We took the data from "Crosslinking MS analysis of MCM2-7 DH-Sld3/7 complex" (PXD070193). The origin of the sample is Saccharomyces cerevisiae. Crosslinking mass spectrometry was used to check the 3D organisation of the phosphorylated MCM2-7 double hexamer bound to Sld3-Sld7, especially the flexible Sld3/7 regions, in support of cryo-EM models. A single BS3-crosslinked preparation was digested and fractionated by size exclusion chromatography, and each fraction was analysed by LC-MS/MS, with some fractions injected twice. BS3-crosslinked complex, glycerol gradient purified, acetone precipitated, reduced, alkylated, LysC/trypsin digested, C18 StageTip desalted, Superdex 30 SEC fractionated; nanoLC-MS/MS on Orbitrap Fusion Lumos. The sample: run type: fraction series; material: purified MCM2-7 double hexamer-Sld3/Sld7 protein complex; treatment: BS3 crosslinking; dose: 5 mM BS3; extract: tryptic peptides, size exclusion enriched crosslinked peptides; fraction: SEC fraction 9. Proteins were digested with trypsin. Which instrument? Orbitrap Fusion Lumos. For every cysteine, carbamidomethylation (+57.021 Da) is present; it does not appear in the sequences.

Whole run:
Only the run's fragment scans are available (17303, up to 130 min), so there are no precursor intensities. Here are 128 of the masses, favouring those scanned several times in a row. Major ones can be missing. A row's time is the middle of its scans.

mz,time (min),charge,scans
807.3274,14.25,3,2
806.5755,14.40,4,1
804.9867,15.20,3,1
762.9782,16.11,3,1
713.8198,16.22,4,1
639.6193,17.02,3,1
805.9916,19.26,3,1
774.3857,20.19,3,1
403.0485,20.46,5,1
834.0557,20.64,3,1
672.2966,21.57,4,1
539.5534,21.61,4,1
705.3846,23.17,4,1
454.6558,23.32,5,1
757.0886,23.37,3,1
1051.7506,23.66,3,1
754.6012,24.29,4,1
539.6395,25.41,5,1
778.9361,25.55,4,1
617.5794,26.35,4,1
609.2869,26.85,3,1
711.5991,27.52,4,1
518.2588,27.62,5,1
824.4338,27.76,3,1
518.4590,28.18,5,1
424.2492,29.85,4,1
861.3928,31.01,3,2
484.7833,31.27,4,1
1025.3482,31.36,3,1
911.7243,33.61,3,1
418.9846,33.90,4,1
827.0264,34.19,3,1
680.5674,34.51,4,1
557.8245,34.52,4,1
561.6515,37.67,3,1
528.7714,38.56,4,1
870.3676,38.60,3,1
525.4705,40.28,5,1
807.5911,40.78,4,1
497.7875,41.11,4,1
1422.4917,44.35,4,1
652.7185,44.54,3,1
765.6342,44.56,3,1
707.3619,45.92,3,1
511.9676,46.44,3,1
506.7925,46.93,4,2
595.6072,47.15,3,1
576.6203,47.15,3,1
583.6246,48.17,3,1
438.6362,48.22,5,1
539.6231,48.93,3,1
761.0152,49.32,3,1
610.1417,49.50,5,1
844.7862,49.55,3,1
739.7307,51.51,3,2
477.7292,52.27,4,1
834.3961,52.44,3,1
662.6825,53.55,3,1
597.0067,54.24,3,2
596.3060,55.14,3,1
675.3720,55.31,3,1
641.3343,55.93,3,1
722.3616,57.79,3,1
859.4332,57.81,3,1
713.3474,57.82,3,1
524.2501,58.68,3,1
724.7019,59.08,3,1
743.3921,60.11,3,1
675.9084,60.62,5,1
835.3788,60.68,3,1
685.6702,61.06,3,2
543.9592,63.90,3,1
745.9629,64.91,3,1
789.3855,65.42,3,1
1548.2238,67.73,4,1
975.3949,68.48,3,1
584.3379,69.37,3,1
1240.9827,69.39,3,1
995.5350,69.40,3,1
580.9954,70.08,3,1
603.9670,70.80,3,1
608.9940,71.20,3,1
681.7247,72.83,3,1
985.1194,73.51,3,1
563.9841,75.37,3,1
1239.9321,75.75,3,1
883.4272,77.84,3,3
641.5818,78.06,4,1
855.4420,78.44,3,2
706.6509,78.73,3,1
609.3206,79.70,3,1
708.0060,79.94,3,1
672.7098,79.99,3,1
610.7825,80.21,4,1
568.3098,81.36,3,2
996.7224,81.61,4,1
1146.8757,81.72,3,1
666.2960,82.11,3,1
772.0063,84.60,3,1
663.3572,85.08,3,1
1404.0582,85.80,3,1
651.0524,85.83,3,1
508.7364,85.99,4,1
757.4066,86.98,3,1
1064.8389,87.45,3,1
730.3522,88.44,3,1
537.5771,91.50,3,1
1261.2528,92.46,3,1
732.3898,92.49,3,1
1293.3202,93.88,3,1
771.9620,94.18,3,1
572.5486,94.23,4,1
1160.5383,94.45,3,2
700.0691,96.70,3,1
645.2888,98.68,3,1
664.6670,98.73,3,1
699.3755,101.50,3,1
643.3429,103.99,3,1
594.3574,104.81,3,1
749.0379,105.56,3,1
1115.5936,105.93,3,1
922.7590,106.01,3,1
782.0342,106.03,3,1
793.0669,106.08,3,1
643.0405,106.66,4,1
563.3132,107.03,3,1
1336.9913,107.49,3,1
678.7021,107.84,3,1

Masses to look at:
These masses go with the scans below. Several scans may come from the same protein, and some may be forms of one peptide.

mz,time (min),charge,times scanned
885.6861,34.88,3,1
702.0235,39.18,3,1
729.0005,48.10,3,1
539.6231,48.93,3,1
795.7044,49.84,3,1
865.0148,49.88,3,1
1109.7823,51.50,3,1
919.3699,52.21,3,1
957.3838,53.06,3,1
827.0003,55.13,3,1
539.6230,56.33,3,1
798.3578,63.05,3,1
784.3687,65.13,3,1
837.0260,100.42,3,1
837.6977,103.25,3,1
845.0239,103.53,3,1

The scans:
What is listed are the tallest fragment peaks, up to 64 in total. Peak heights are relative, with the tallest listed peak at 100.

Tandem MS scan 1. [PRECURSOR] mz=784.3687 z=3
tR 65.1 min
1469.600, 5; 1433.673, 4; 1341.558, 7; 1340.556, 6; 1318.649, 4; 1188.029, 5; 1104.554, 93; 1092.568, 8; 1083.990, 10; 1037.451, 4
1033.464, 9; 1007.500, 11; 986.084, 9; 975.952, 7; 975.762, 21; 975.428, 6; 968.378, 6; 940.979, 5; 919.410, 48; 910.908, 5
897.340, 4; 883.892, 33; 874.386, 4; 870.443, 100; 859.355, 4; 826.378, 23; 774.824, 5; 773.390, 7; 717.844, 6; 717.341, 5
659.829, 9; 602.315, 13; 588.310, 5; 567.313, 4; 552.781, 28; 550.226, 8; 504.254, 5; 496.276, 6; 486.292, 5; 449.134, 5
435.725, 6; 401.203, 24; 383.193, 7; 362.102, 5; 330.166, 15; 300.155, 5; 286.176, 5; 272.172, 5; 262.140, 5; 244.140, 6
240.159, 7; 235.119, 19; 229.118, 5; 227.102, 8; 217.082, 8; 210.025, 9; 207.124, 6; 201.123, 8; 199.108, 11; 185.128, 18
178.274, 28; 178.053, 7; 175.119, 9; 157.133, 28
Hits:
1) ALTDLADSMDDVPHPNASAVSS[Dehydrated]R 0.65
2) ALTDLADSMDDVPHPNAS[Dehydrated]AVSSR 0.10
3) ALTDLADSMDDVPHPNASAVS[Dehydrated]SR 0.10
Positional isomers that this scan does not fully resolve.
From: DNA replication licensing factor MCM3 (MCM3, P24279)
Annotation, assuming the first:
- 870.443: y9
- 1104.554: y11
- 919.410: y18^2
- 883.892: y17^2
- 552.781: y11^2
- 157.133: a2
- 401.203: b4
- 826.378: y16^2
- 235.119: int(PH)
- 185.128: b2
- 330.166: int(LTD)
- 602.315: y12^2
- 1007.500: y10
- 1083.990: y21^2
- 659.829: y13^2
- 175.119: y1
- 201.123: int(DL-CO)
- 217.082: int(TD)
- 773.390: y8
- 383.193: b4-H2O
- 975.952: y19^2
- 207.124: int(PH-CO)
- 717.844: y14^2 13C
- 244.140: y2
- 496.276: b5-H2O
- 435.725: y9^2
- 449.134: int(DSMD)
- 286.176: b3
- 504.254: y10^2
- 229.118: int(DL)
- 717.341: y14^2
- 300.155: int(DLA)
- 362.102: int(MDD)
- 588.310: y6
- 1318.649: y13
- 1433.673: y14
- 567.313: b6-H2O

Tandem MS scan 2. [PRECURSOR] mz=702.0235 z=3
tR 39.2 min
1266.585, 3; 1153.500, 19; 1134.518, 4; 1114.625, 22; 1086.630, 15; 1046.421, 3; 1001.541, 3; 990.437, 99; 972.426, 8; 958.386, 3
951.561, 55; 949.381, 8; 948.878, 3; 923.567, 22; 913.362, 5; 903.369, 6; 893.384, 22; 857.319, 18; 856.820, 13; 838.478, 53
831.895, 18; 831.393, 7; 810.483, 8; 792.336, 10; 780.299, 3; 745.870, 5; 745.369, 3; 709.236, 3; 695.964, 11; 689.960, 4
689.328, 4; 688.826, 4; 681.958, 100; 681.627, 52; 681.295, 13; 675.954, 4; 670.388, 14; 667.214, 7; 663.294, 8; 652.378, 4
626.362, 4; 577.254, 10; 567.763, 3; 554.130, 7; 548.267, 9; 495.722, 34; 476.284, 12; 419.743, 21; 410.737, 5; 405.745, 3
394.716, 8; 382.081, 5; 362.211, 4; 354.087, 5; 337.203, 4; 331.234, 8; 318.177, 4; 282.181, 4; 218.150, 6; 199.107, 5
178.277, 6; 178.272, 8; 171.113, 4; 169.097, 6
Hits:
1) TTRIPTPAIYPTEDTEGNK 0.99
From: DNA replication licensing factor MCM3 (MCM3, P24279)
Annotation:
- 990.437: y9
- 951.561: b9
- 838.478: b8
- 495.722: y9^2
- 1114.625: b10
- 923.567: a9
- 893.384: y8
- 419.743: b8^2
- 1153.500: y10
- 1086.630: a10
- 670.388: b6
- 476.284: b9^2
- 577.254: y10^2
- 792.336: y7
- 548.267: y5
- 663.294: y6
- 972.426: y9-H2O
- 810.483: a8
- 169.097: int(PA)
- 199.107: int(PT)
- 410.737: b8-H2O^2
- 282.181: int(PAI)
- 652.378: b6-H2O
- 318.177: y3
- 171.113: int(PT-CO)
- 1266.585: y11

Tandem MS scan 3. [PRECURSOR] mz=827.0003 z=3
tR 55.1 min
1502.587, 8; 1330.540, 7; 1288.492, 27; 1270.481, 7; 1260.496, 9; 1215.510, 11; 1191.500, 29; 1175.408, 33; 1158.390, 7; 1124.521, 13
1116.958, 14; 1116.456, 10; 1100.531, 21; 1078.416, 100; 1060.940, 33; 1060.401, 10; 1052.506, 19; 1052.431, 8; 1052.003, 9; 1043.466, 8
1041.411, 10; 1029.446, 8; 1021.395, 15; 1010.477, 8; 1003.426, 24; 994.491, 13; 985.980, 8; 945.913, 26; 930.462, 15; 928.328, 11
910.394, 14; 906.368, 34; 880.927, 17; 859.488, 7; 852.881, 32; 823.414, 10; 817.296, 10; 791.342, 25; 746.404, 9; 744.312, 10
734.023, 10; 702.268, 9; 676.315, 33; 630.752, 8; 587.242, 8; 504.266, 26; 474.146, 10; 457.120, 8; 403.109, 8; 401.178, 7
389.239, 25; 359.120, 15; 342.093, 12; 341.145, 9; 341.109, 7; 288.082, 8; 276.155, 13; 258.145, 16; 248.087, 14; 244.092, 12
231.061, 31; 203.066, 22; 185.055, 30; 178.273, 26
Hits:
1) DDQDDADERDLLGDDDGDDLEK 0.99
From: DNA replication licensing factor MCM3 (MCM3, P24279)
Annotation:
- 1078.416: y10
- 906.368: y8
- 1175.408: b10
- 1060.940: y19^2
- 676.315: y6
- 852.881: y15^2
- 231.061: b2
- 1191.500: y11
- 1288.492: b11
- 504.266: y4
- 945.913: y17^2
- 791.342: y7
- 389.239: y3
- 1003.426: y18^2
- 203.066: a2
- 258.145: y2-H2O
- 1021.395: y9
- 359.120: b3
- 1116.958: y20-NH3^2 13C
- 910.394: y16^2
- 276.155: y2
- 342.093: b3-NH3
- 244.092: int(DQ)
- 474.146: b4
- 1116.456: y20-NH3^2
- 1260.496: a11
- 288.082: int(GDD)
- 403.109: int(GDDD)
- 1052.431: y19-NH3^2
- 457.120: b4-NH3
- 401.178: int(DER)
- 1270.481: b11-H2O
- 341.109: b3-H2O
- 1158.390: b10-NH3

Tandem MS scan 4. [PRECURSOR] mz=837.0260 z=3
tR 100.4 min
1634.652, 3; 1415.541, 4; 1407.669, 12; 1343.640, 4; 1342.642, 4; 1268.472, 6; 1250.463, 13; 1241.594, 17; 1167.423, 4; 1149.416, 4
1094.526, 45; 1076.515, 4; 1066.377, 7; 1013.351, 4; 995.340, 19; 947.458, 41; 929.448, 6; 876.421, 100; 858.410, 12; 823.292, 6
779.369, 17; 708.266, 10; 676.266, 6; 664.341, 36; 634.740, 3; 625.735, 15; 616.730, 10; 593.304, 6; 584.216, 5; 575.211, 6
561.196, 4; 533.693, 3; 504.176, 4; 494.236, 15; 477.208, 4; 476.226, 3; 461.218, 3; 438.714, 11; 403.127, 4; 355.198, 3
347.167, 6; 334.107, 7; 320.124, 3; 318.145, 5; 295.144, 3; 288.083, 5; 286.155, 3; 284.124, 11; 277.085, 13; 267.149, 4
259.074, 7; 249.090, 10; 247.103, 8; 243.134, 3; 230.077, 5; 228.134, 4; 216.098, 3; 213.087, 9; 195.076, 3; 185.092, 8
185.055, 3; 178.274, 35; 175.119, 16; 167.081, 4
Hits:
1) M[Oxidation]EGST[Dehydrated]GFDGDATTFFAPDAVFGDR 0.50
2) M[Oxidation]EGS[Dehydrated]TGFDGDATTFFAPDAVFGDR 0.30
3) M[Oxidation]EGSTGFD[Dehydrated]GDATTFFAPDAVFGDR 0.05
4) another sequence or form 0.15
Positional isomers that this scan does not fully resolve.
From: DNA replication licensing factor MCM3 (MCM3, P24279)
Annotation, assuming the first:
- 876.421: y8
- 1094.526: y10
- 947.458: y9
- 664.341: y6
- 995.340: b10
- 779.369: y7
- 1241.594: y11
- 175.119: y1
- 494.236: y4
- 1250.463: b13-H2O
- 277.085: b2
- 858.410: y8-H2O
- 284.124: int(APD)
- 438.714: y8^2
- 249.090: a2
- 708.266: b7
- 213.087: b2-CH4SO
- 1066.377: b11
- 334.107: b3
- 259.074: b2-H2O
- 593.304: y5
- 823.292: b8
- 347.167: y3
- 1268.472: b13
- 929.448: y9-H2O
- 288.083: int(DGD)
- 1167.423: b12
- 1415.541: b14
- 1343.640: y12 13C
- 504.176: b5
- 1342.642: y12
- 267.149: int(FF-CO)
- 561.196: b6
- 1076.515: y10-H2O
- 1149.416: b12-H2O
- 403.127: b4-H2O
- 477.208: y4-NH3
- 320.124: int(GFD)
- 476.226: y4-H2O
- 295.144: int(FF)

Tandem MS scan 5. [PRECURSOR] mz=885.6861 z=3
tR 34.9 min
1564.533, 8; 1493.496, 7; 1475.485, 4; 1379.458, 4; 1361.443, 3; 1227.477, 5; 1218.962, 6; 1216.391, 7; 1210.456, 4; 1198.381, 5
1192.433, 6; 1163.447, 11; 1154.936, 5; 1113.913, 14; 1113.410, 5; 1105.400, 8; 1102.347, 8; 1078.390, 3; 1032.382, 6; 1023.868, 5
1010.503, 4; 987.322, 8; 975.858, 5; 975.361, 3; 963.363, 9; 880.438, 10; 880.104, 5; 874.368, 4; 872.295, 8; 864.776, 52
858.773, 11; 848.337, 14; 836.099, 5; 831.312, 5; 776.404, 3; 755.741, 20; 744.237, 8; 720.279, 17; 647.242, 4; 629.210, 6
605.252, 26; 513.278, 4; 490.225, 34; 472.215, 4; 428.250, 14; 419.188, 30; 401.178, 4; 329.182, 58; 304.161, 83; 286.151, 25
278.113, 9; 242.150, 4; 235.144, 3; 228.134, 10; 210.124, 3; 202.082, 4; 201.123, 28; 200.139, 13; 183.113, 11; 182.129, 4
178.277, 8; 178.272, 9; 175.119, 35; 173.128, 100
Hits:
1) SIQVYNSNNAANYNDDQDDADER, carrying an aluminium ion in place of three protons (+23.958 Da) at an undetermined site 0.90
From: DNA replication licensing factor MCM3 (MCM3, P24279)
Annotation:
- 173.128: a2
- 304.161: y2
- 329.182: b3
- 175.119: y1
- 490.225: y4
- 419.188: y3
- 201.123: b2
- 605.252: y5
- 286.151: y2-H2O
- 720.279: y6
- 428.250: b4
- 848.337: y7
- 200.139: int(QV-CO)
- 183.113: b2-H2O
- 228.134: int(QV)
- 963.363: y8
- 278.113: int(YN)
- 1102.347: y9
- 1105.400: y19-H2O^2
- 1564.533: y13
- 1493.496: y12
- 1216.391: y10
- 1218.962: y21-H2O^2
- 1198.381: y10-H2O
- 831.312: y7-NH3
- 975.858: y17^2
- 1023.868: y18-H2O^2
- 1154.936: y20-H2O^2
- 401.178: y3-H2O
- 242.150: int(IQ)
- 1475.485: y12-H2O
- 472.215: y4-H2O
- 1379.458: y11
- 202.082: int(NS)
- 1361.443: y11-H2O

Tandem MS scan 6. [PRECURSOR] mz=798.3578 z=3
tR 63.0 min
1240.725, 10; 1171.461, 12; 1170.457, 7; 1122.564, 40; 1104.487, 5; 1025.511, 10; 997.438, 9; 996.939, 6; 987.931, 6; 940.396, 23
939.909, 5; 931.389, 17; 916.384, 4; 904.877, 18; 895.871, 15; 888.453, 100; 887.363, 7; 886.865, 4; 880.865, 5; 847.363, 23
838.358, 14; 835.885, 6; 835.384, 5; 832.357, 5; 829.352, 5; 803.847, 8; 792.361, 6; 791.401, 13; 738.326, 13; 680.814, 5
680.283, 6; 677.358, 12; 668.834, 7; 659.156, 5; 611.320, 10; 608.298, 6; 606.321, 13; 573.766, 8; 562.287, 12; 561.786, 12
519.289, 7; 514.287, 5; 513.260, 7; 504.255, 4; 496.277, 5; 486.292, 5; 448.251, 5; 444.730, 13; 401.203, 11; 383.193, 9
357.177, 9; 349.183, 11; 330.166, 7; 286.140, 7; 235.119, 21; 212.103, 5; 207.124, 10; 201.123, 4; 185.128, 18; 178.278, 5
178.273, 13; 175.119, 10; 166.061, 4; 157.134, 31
Hits: unknown

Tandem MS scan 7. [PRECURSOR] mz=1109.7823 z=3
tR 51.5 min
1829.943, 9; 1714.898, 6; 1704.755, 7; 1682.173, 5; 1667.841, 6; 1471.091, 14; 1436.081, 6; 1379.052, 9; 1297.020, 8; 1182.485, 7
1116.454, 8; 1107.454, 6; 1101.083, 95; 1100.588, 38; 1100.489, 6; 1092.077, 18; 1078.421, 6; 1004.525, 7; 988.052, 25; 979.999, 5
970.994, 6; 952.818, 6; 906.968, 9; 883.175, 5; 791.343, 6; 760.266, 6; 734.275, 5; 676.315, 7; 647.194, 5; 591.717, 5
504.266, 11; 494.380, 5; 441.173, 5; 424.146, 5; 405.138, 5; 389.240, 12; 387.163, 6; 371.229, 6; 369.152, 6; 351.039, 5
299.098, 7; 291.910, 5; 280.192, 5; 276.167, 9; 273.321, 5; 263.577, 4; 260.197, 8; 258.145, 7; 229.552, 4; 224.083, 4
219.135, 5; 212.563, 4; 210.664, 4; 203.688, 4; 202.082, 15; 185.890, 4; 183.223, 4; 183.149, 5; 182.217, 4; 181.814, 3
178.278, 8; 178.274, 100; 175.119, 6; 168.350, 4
Against scan 3, this peptide measures about 848.35 Da heavier. Shared peaks include that scan's y3, y4, y6, y7 and y10.
Hits:
1) SNNAANYNDDQDDADERDLLGDDDGDDLEK 0.90
From: DNA replication licensing factor MCM3 (MCM3, P24279)
Annotation:
- 202.082: b2
- 1471.091: y26^2
- 389.240: y3
- 504.266: y4
- 1297.020: y23^2
- 1116.454: b20-H2O^2
- 1704.755: y15
- 676.315: y6
- 299.098: b3-NH3
- 1182.485: y21^2
- 258.145: y2-H2O
- 1078.421: y10
- 371.229: y3-H2O
- 369.152: b4-H2O
- 387.163: b4
- 791.343: y7
- 441.173: b5-NH3

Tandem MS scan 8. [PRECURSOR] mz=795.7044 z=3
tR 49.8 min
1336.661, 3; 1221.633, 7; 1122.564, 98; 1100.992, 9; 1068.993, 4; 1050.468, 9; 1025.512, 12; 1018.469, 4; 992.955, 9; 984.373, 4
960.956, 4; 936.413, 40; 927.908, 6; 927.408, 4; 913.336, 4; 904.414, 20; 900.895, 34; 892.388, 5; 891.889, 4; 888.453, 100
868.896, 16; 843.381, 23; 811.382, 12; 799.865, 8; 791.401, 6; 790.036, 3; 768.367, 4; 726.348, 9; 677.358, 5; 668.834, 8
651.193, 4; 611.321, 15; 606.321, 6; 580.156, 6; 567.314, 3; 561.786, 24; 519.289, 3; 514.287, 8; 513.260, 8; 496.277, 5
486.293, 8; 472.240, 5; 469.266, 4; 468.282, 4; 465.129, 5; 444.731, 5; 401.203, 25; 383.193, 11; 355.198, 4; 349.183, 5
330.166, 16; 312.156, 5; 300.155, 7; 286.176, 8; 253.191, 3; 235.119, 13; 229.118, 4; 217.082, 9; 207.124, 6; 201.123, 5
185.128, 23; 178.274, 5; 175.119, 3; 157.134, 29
Hits:
1) ALTDLADSM[Oxidation]DDVPHPNASAVSSR 0.99
From: DNA replication licensing factor MCM3 (MCM3, P24279)
Annotation:
- 888.453: y9
- 1122.564: y11
- 936.413: y18^2
- 900.895: y17^2
- 157.134: a2
- 401.203: b4
- 561.786: y11^2
- 185.128: b2
- 843.381: y16^2
- 904.414: y18-CH4SO^2
- 330.166: int(LTD)
- 868.896: y17-CH4SO^2
- 611.321: y12^2
- 235.119: int(PH)
- 1025.512: y10
- 811.382: y16-CH4SO^2
- 383.193: b4-H2O
- 992.955: y19^2
- 1100.992: y21^2
- 217.082: int(TD)
- 726.348: y14^2
- 1050.468: y20^2
- 486.293: a5
- 799.865: y15^2
- 513.260: y10^2
- 668.834: y13^2
- 286.176: b3
- 514.287: b5
- 300.155: int(DLA)
- 1221.633: y12
- 606.321: y6
- 791.401: y8
- 207.124: int(PH-CO)
- 927.908: y18-NH3^2
- 465.129: int(DSM[Oxidation]D)
- 312.156: int(DVP)
- 496.277: b5-H2O
- 444.731: y9^2
- 349.183: y3
- 201.123: int(DL-CO)
- 892.388: y17-NH3^2
- 677.358: y7
- 1068.993: y21-CH4SO^2
- 960.956: y19-CH4SO^2
- 1018.469: y20-CH4SO^2
- 229.118: int(DL)
- 927.408: y18-H2O^2
- 891.889: y17-H2O^2
- 567.314: b6-H2O
- 1336.661: y13
- 790.036: parent-NH3^3
- 519.289: y5
- 175.119: y1

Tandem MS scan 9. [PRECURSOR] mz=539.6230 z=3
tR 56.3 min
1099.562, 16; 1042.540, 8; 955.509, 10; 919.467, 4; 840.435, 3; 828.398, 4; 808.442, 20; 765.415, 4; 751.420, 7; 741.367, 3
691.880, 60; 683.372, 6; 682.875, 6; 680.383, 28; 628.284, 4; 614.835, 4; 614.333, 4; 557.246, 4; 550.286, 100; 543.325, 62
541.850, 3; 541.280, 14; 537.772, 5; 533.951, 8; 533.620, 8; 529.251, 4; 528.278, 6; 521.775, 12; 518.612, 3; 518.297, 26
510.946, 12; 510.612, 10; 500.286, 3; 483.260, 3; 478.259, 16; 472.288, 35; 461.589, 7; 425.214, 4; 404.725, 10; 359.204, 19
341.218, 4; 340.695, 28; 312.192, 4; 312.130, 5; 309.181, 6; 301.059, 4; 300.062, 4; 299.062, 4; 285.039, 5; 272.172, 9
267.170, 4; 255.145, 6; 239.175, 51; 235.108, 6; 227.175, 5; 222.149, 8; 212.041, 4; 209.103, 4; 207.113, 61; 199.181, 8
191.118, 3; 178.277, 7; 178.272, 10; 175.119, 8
Hits:
1) [Acetyl]-LSFKGSFGAHALSPR 0.65
2) LSFK[Acetyl]GSFGAHALSPR 0.20
3) another sequence or form 0.15
Positional isomers that this scan does not fully resolve.
From: DNA replication licensing factor MCM3 (MCM3, P24279)
Annotation, assuming the first:
- 550.286: y11^2
- 543.325: y5
- 207.113: int(SF-CO)
- 472.288: y4
- 340.695: y6^2
- 680.383: y6
- 518.297: b4
- 808.442: y8
- 359.204: y3
- 1099.562: y11
- 478.259: y9^2
- 541.280: y11-H2O^2
- 521.775: y10^2
- 404.725: y8^2
- 955.509: y9
- 272.172: y2
- 533.951: parent-NH3^3
- 175.119: y1
- 533.620: parent-H2O^3
- 1042.540: y10
- 751.420: y7
- 235.108: int(SF)
- 255.145: y2-NH3
- 537.772: b10^2
- 614.835: y12^2 13C
- 425.214: b8-NH3^2
- 919.467: b9-H2O
- 209.103: int(AH)
- 614.333: y12^2
- 500.286: b4-H2O

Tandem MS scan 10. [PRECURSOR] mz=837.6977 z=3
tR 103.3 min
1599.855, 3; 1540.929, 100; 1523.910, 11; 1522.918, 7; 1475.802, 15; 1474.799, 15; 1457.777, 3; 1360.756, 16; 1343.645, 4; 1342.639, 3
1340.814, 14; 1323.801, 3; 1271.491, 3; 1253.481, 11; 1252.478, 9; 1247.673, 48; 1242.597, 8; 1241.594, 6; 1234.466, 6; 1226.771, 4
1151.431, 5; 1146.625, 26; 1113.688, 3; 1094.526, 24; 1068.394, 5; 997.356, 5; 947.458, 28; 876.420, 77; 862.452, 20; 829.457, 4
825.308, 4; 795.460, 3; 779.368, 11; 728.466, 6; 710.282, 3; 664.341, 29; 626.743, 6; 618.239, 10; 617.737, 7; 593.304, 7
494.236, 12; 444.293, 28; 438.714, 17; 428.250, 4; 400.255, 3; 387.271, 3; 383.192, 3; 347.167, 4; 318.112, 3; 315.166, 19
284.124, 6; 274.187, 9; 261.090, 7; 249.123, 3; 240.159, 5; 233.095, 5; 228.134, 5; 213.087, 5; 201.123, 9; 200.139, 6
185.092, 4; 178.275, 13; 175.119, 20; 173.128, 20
Hits:
1) MEGSTGFDGDATTFFAPDAVFGDR 0.99
From: DNA replication licensing factor MCM3 (MCM3, P24279)
Annotation:
- 876.420: y8
- 664.341: y6
- 947.458: y9
- 1094.526: y10
- 175.119: y1
- 438.714: y8^2
- 494.236: y4
- 779.368: y7
- 1253.481: b13-H2O 13C
- 1252.478: b13-H2O
- 1242.597: y11 13C
- 261.090: b2
- 593.304: y5
- 1241.594: y11
- 284.124: int(APD)
- 997.356: b10
- 233.095: a2
- 1068.394: b11
- 1151.431: b12-H2O
- 825.308: b8
- 347.167: y3
- 1343.645: y12 13C
- 318.112: b3
- 710.282: b7
- 1342.639: y12
- 383.192: int(PDAV)

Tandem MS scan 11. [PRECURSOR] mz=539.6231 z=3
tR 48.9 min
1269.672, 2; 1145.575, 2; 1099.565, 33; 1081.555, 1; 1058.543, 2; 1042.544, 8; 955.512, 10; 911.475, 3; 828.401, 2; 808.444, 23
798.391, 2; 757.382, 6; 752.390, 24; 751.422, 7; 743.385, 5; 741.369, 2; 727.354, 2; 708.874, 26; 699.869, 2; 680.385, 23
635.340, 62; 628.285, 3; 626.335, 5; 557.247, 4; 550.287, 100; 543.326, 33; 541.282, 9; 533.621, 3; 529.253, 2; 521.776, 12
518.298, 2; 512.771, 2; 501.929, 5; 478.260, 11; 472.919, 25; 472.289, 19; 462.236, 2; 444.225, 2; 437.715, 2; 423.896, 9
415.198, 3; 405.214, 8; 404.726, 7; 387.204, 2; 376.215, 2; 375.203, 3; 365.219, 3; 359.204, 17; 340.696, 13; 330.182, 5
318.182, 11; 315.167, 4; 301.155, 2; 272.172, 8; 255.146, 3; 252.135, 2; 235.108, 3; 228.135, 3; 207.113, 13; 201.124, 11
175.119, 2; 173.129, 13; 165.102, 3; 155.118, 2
Hits:
1) LSFK[Acetyl]GSFGAHALSPR 0.90
From: DNA replication licensing factor MCM3 (MCM3, P24279)
Annotation:
- 550.287: y11^2
- 635.340: y12^2
- 543.326: y5
- 1099.565: y11
- 708.874: y13^2
- 472.919: y13^3
- 752.390: y14^2
- 680.385: y6
- 808.444: y8
- 472.289: y4
- 359.204: y3
- 207.113: int(SF-CO)
- 340.696: y6^2
- 173.129: a2
- 521.776: y10^2
- 478.260: y9^2
- 318.182: int(FK[Acetyl])
- 201.124: b2
- 955.512: y9
- 541.282: y11-H2O^2
- 423.896: y12^3
- 272.172: y2
- 1042.544: y10
- 405.214: b7^2
- 404.726: y8^2
- 751.422: y7
- 626.335: y12-H2O^2
- 743.385: y14-H2O^2
- 501.929: y14^3
- 330.182: b3-H2O
- 315.167: int(K[Acetyl]GS)
- 235.108: int(SF)
- 375.203: int(FK[Acetyl]G)
- 228.135: y4-NH3^2
- 533.621: parent-H2O^3
- 255.146: y2-NH3
- 376.215: y7^2
- 1269.672: y12
- 1145.575: b11
- 462.236: int(SFK[Acetyl]G)
- 518.298: b4
- 175.119: y1
- 699.869: y13-H2O^2
- 512.771: y10-H2O^2
- 1081.555: y11-H2O

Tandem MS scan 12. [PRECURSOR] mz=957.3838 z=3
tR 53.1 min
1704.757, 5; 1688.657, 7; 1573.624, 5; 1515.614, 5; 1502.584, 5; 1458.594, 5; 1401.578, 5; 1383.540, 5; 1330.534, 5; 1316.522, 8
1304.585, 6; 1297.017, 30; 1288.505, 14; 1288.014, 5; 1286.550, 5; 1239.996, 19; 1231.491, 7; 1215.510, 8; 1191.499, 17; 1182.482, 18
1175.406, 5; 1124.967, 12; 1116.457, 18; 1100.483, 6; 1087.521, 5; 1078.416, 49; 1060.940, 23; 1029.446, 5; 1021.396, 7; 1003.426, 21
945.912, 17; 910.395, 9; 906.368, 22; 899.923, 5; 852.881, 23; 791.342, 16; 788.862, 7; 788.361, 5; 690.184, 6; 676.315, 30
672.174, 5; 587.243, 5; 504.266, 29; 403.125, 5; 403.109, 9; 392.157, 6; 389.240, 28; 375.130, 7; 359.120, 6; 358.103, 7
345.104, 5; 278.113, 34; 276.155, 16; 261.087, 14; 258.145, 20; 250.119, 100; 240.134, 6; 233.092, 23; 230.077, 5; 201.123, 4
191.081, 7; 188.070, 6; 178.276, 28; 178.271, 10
Against scan 3, the neutral mass is about 391.15 Da heavier. Shared peaks include that scan's y9, y10, y11, y15^2, y16^2, y17^2, y18^2 and y19^2.
Hits:
1) NYNDDQDDADERDLLGDDDGDDLEK 0.99
From: DNA replication licensing factor MCM3 (MCM3, P24279)
Annotation:
- 250.119: a2
- 1078.416: y10
- 278.113: b2
- 1297.017: y23^2
- 676.315: y6
- 504.266: y4
- 389.240: y3
- 852.881: y15^2
- 1060.940: y19^2
- 906.368: y8
- 1003.426: y18^2
- 258.145: y2-H2O
- 1239.996: y22^2
- 1182.482: y21^2
- 1116.457: y20-NH3^2
- 1191.499: y11
- 945.912: y17^2
- 791.342: y7
- 276.155: y2
- 1288.505: y23-NH3^2
- 261.087: b2-NH3
- 1124.967: y20^2
- 910.395: y16^2
- 403.109: int(GDDD)
- 1021.396: y9
- 1231.491: y22-NH3^2
- 788.862: y14^2 13C
- 375.130: b3-NH3
- 1304.585: y12
- 359.120: int(DDQ)
- 392.157: b3
- 1704.757: y15
- 345.104: int(NDD)
- 230.077: int(ND)
- 788.361: y14^2
- 587.243: y11-H2O^2
- 1288.014: y23-H2O^2

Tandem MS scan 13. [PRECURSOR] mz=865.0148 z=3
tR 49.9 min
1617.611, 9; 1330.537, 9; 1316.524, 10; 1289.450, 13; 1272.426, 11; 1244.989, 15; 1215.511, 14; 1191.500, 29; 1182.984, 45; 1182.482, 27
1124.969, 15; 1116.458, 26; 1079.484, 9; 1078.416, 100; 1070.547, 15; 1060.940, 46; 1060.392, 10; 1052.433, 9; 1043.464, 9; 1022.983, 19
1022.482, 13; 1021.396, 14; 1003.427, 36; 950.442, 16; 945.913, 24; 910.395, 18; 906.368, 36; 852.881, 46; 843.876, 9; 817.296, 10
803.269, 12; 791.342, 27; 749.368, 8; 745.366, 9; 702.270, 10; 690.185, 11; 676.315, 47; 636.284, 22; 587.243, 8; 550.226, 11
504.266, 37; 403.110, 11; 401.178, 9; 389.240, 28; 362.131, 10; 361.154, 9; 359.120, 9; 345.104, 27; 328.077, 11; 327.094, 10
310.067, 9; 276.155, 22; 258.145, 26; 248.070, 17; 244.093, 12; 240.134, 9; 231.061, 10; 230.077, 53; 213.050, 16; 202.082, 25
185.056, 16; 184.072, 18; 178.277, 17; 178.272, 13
Relative to scan 3, this peptide measures about 114.04 Da heavier. Recurring here: scan 3's y9, y10, y11, y15^2, y16^2, y17^2, y18^2 and y19^2. Shifted by that mass: that scan's b2 to 345.104 (b3 here), b10 to 1289.450 (b11 here).
Hits:
1) NDDQDDADERDLLGDDDGDDLEK 0.99
From: DNA replication licensing factor MCM3 (MCM3, P24279)
Annotation:
- 1078.416: y10
- 230.077: b2
- 676.315: y6
- 852.881: y15^2
- 1060.940: y19^2
- 1182.984: y21^2 13C
- 504.266: y4
- 1003.427: y18^2
- 906.368: y8
- 1191.500: y11
- 389.240: y3
- 791.342: y7
- 345.104: b3
- 1182.482: y21^2
- 1116.458: y20-NH3^2
- 258.145: y2-H2O
- 202.082: a2
- 945.913: y17^2
- 276.155: y2
- 910.395: y16^2
- 213.050: b2-NH3
- 1124.969: y20^2
- 1021.396: y9
- 1289.450: b11
- 244.093: int(DQ)
- 403.110: int(GDDD)
- 328.077: b3-NH3
- 1272.426: b11-NH3
- 231.061: int(DD)
- 327.094: b3-H2O
- 1052.433: y19-NH3^2
- 401.178: int(DER)
- 359.120: int(DDQ)
- 843.876: y15-H2O^2
- 587.243: y11-H2O^2

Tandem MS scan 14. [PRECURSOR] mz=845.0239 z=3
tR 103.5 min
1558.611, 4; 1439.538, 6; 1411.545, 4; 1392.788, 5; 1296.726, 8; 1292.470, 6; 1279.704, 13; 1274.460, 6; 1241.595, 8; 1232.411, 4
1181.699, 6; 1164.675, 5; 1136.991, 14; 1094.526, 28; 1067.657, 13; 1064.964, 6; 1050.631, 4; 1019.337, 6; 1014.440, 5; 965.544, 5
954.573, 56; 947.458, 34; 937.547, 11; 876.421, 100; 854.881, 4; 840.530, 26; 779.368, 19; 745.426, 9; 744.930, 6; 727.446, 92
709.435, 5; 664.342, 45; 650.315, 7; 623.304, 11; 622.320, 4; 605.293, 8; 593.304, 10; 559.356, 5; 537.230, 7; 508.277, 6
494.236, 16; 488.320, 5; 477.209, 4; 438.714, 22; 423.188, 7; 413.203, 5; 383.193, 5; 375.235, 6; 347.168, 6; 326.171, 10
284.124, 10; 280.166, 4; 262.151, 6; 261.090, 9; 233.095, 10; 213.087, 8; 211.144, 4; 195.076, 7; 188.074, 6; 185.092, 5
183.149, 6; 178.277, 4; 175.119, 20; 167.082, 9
Compared with scan 10, the neutral mass is about 21.98 Da heavier. The peaks in common include that scan's y5, y6, y7, y8, y8^2, y9, y10 and y11. Moved by the same mass: scan 10's b10 to 1019.337.
Hits:
1) MEGSTGFDGDATTFFAPDAVFGDR with a sodium ion in place of a proton (+21.982 Da); the site is not settled 0.90
From: DNA replication licensing factor MCM3 (MCM3, P24279)
Annotation:
- 876.421: y8
- 664.342: y6
- 947.458: y9
- 1094.526: y10
- 438.714: y8^2
- 175.119: y1
- 779.368: y7
- 494.236: y4
- 1136.991: y22^2
- 233.095: a2
- 593.304: y5
- 284.124: int(APD)
- 261.090: b2
- 1241.595: y11
- 213.087: int(PD)
- 1274.460: b13-H2O
- 1019.337: b10
- 1439.538: b14
- 1064.964: y20^2
- 1292.470: b13
- 347.168: y3
- 1014.440: y19^2
- 383.193: int(PDAV)
- 185.092: int(PD-CO)
- 477.209: y4-NH3
- 854.881: y16^2
- 1411.545: a14

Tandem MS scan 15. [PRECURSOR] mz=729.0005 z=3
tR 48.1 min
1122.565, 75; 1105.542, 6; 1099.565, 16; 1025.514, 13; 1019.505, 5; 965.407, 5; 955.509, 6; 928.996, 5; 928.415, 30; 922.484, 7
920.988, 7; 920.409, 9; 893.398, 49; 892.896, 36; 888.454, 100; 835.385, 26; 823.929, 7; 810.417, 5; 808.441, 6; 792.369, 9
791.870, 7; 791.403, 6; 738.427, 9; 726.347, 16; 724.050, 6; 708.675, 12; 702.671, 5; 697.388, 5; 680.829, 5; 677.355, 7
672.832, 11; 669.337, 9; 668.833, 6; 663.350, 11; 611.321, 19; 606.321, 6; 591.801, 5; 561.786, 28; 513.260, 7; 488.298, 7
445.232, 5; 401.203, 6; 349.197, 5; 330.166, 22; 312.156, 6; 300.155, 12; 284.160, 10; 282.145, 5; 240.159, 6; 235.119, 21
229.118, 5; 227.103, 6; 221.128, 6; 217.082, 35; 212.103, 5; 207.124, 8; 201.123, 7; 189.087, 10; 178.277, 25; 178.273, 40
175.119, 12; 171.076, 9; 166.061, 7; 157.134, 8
Against scan 8, the neutral mass is about 200.11 Da lighter. Recurring here: scan 8's y9, y10, y10^2, y11, y11^2, y12^2, y13^2 and y14^2. Moved by the same mass, divided by the ion's charge: that scan's y19^2 to 892.896 (y17^2 here).
Hits:
1) TDLADSMDDVPHPNASAVSSR 0.99
From: DNA replication licensing factor MCM3 (MCM3, P24279)
Annotation:
- 888.454: y9
- 1122.565: y11
- 893.398: y17^2 13C
- 892.896: y17^2
- 217.082: b2
- 928.415: y18^2
- 561.786: y11^2
- 835.385: y16^2
- 330.166: b3
- 235.119: int(PH)
- 611.321: y12^2
- 726.347: y14^2
- 1025.514: y10
- 300.155: int(DLA)
- 175.119: y1
- 189.087: a2
- 792.369: y15^2 13C
- 207.124: int(PH-CO)
- 791.870: y15^2
- 513.260: y10^2
- 201.123: int(DL-CO)
- 677.355: y7
- 606.321: y6
- 791.403: y8
- 401.203: b4
- 312.156: b3-H2O
- 1105.542: y11-NH3
- 668.833: y13^2
- 229.118: int(DL)
- 212.103: int(PN)

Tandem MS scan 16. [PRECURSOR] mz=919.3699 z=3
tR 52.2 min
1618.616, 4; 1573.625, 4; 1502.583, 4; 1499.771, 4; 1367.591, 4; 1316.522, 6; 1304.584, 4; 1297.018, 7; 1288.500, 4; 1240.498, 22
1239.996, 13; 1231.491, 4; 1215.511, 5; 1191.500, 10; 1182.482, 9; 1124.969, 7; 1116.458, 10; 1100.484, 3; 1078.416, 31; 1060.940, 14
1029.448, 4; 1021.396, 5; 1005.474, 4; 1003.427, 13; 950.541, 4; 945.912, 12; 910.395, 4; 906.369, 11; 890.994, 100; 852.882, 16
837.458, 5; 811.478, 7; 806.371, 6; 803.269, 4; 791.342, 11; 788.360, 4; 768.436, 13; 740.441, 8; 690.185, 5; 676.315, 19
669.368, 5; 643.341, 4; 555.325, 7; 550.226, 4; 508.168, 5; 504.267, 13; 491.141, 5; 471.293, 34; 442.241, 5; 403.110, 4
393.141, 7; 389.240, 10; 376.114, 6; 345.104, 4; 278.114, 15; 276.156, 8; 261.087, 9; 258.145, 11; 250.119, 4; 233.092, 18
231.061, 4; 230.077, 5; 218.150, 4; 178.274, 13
Against scan 12, this peptide measures about 114.04 Da lighter. The peaks in common include scan 12's y16^2, y17^2, y18^2, y19^2, y20^2, y21^2, y22^2 and y23^2. Shifted by that mass: that scan's b3 to 278.114 (b2 here).
Hits:
1) YNDDQDDADERDLLGDDDGDDLEK 0.99
From: DNA replication licensing factor MCM3 (MCM3, P24279)
Annotation:
- 1078.416: y10
- 1240.498: y22^2 13C
- 676.315: y6
- 852.882: y15^2
- 278.114: b2
- 1060.940: y19^2
- 1003.427: y18^2
- 504.267: y4
- 1239.996: y22^2
- 945.912: y17^2
- 258.145: y2-H2O
- 906.369: y8
- 791.342: y7
- 389.240: y3
- 1191.500: y11
- 1116.458: y20-NH3^2
- 261.087: b2-NH3
- 1182.482: y21^2
- 276.156: y2
- 393.141: b3
- 1124.969: y20^2
- 1297.018: y23^2
- 376.114: b3-NH3
- 508.168: b4
- 230.077: int(ND)
- 491.141: b4-NH3
- 1021.396: y9
- 250.119: a2
- 1288.500: y23-NH3^2
- 1304.584: y12
- 403.110: int(GDDD)
- 910.395: y16^2
- 1231.491: y22-NH3^2
- 231.061: int(DD)
- 788.360: y14^2
- 345.104: int(NDD)

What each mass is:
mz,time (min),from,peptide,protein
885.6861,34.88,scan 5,SIQVYNSNNAANYNDDQDDADER with an aluminium ion in place of three protons (+23.958 Da); the site is not settled,MCM3
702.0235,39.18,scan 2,TTRIPTPAIYPTEDTEGNK,MCM3
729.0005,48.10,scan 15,TDLADSMDDVPHPNASAVSSR,MCM3
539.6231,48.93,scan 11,LSFK[Acetyl]GSFGAHALSPR,MCM3
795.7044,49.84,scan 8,ALTDLADSM[Oxidation]DDVPHPNASAVSSR,MCM3
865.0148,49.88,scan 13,NDDQDDADERDLLGDDDGDDLEK,MCM3
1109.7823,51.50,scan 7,SNNAANYNDDQDDADERDLLGDDDGDDLEK,MCM3
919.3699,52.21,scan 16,YNDDQDDADERDLLGDDDGDDLEK,MCM3
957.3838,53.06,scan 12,NYNDDQDDADERDLLGDDDGDDLEK,MCM3
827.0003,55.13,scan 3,DDQDDADERDLLGDDDGDDLEK,MCM3
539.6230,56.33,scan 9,[Acetyl]-LSFKGSFGAHALSPR (site uncertain),MCM3
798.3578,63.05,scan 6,unknown,-
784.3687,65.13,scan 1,ALTDLADSMDDVPHPNASAVSS[Dehydrated]R (site uncertain),MCM3
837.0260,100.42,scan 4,M[Oxidation]EGST[Dehydrated]GFDGDATTFFAPDAVFGDR (site uncertain),MCM3
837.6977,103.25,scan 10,MEGSTGFDGDATTFFAPDAVFGDR,MCM3
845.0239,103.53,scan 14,"MEGSTGFDGDATTFFAPDAVFGDR and a sodium ion in place of a proton (+21.982 Da), position not fixed by the fragments",MCM3

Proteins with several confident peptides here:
- Scans 1, 2, 3, 4, 5, 7, 8, 9, 10, 11, 12, 13, 14, 15 and 16: 11 peptides of DNA replication licensing factor MCM3 (MCM3, P24279). These scans cover residues 1-24, 44-79, 128-150, 155-169 and 222-240 of its 971 residues.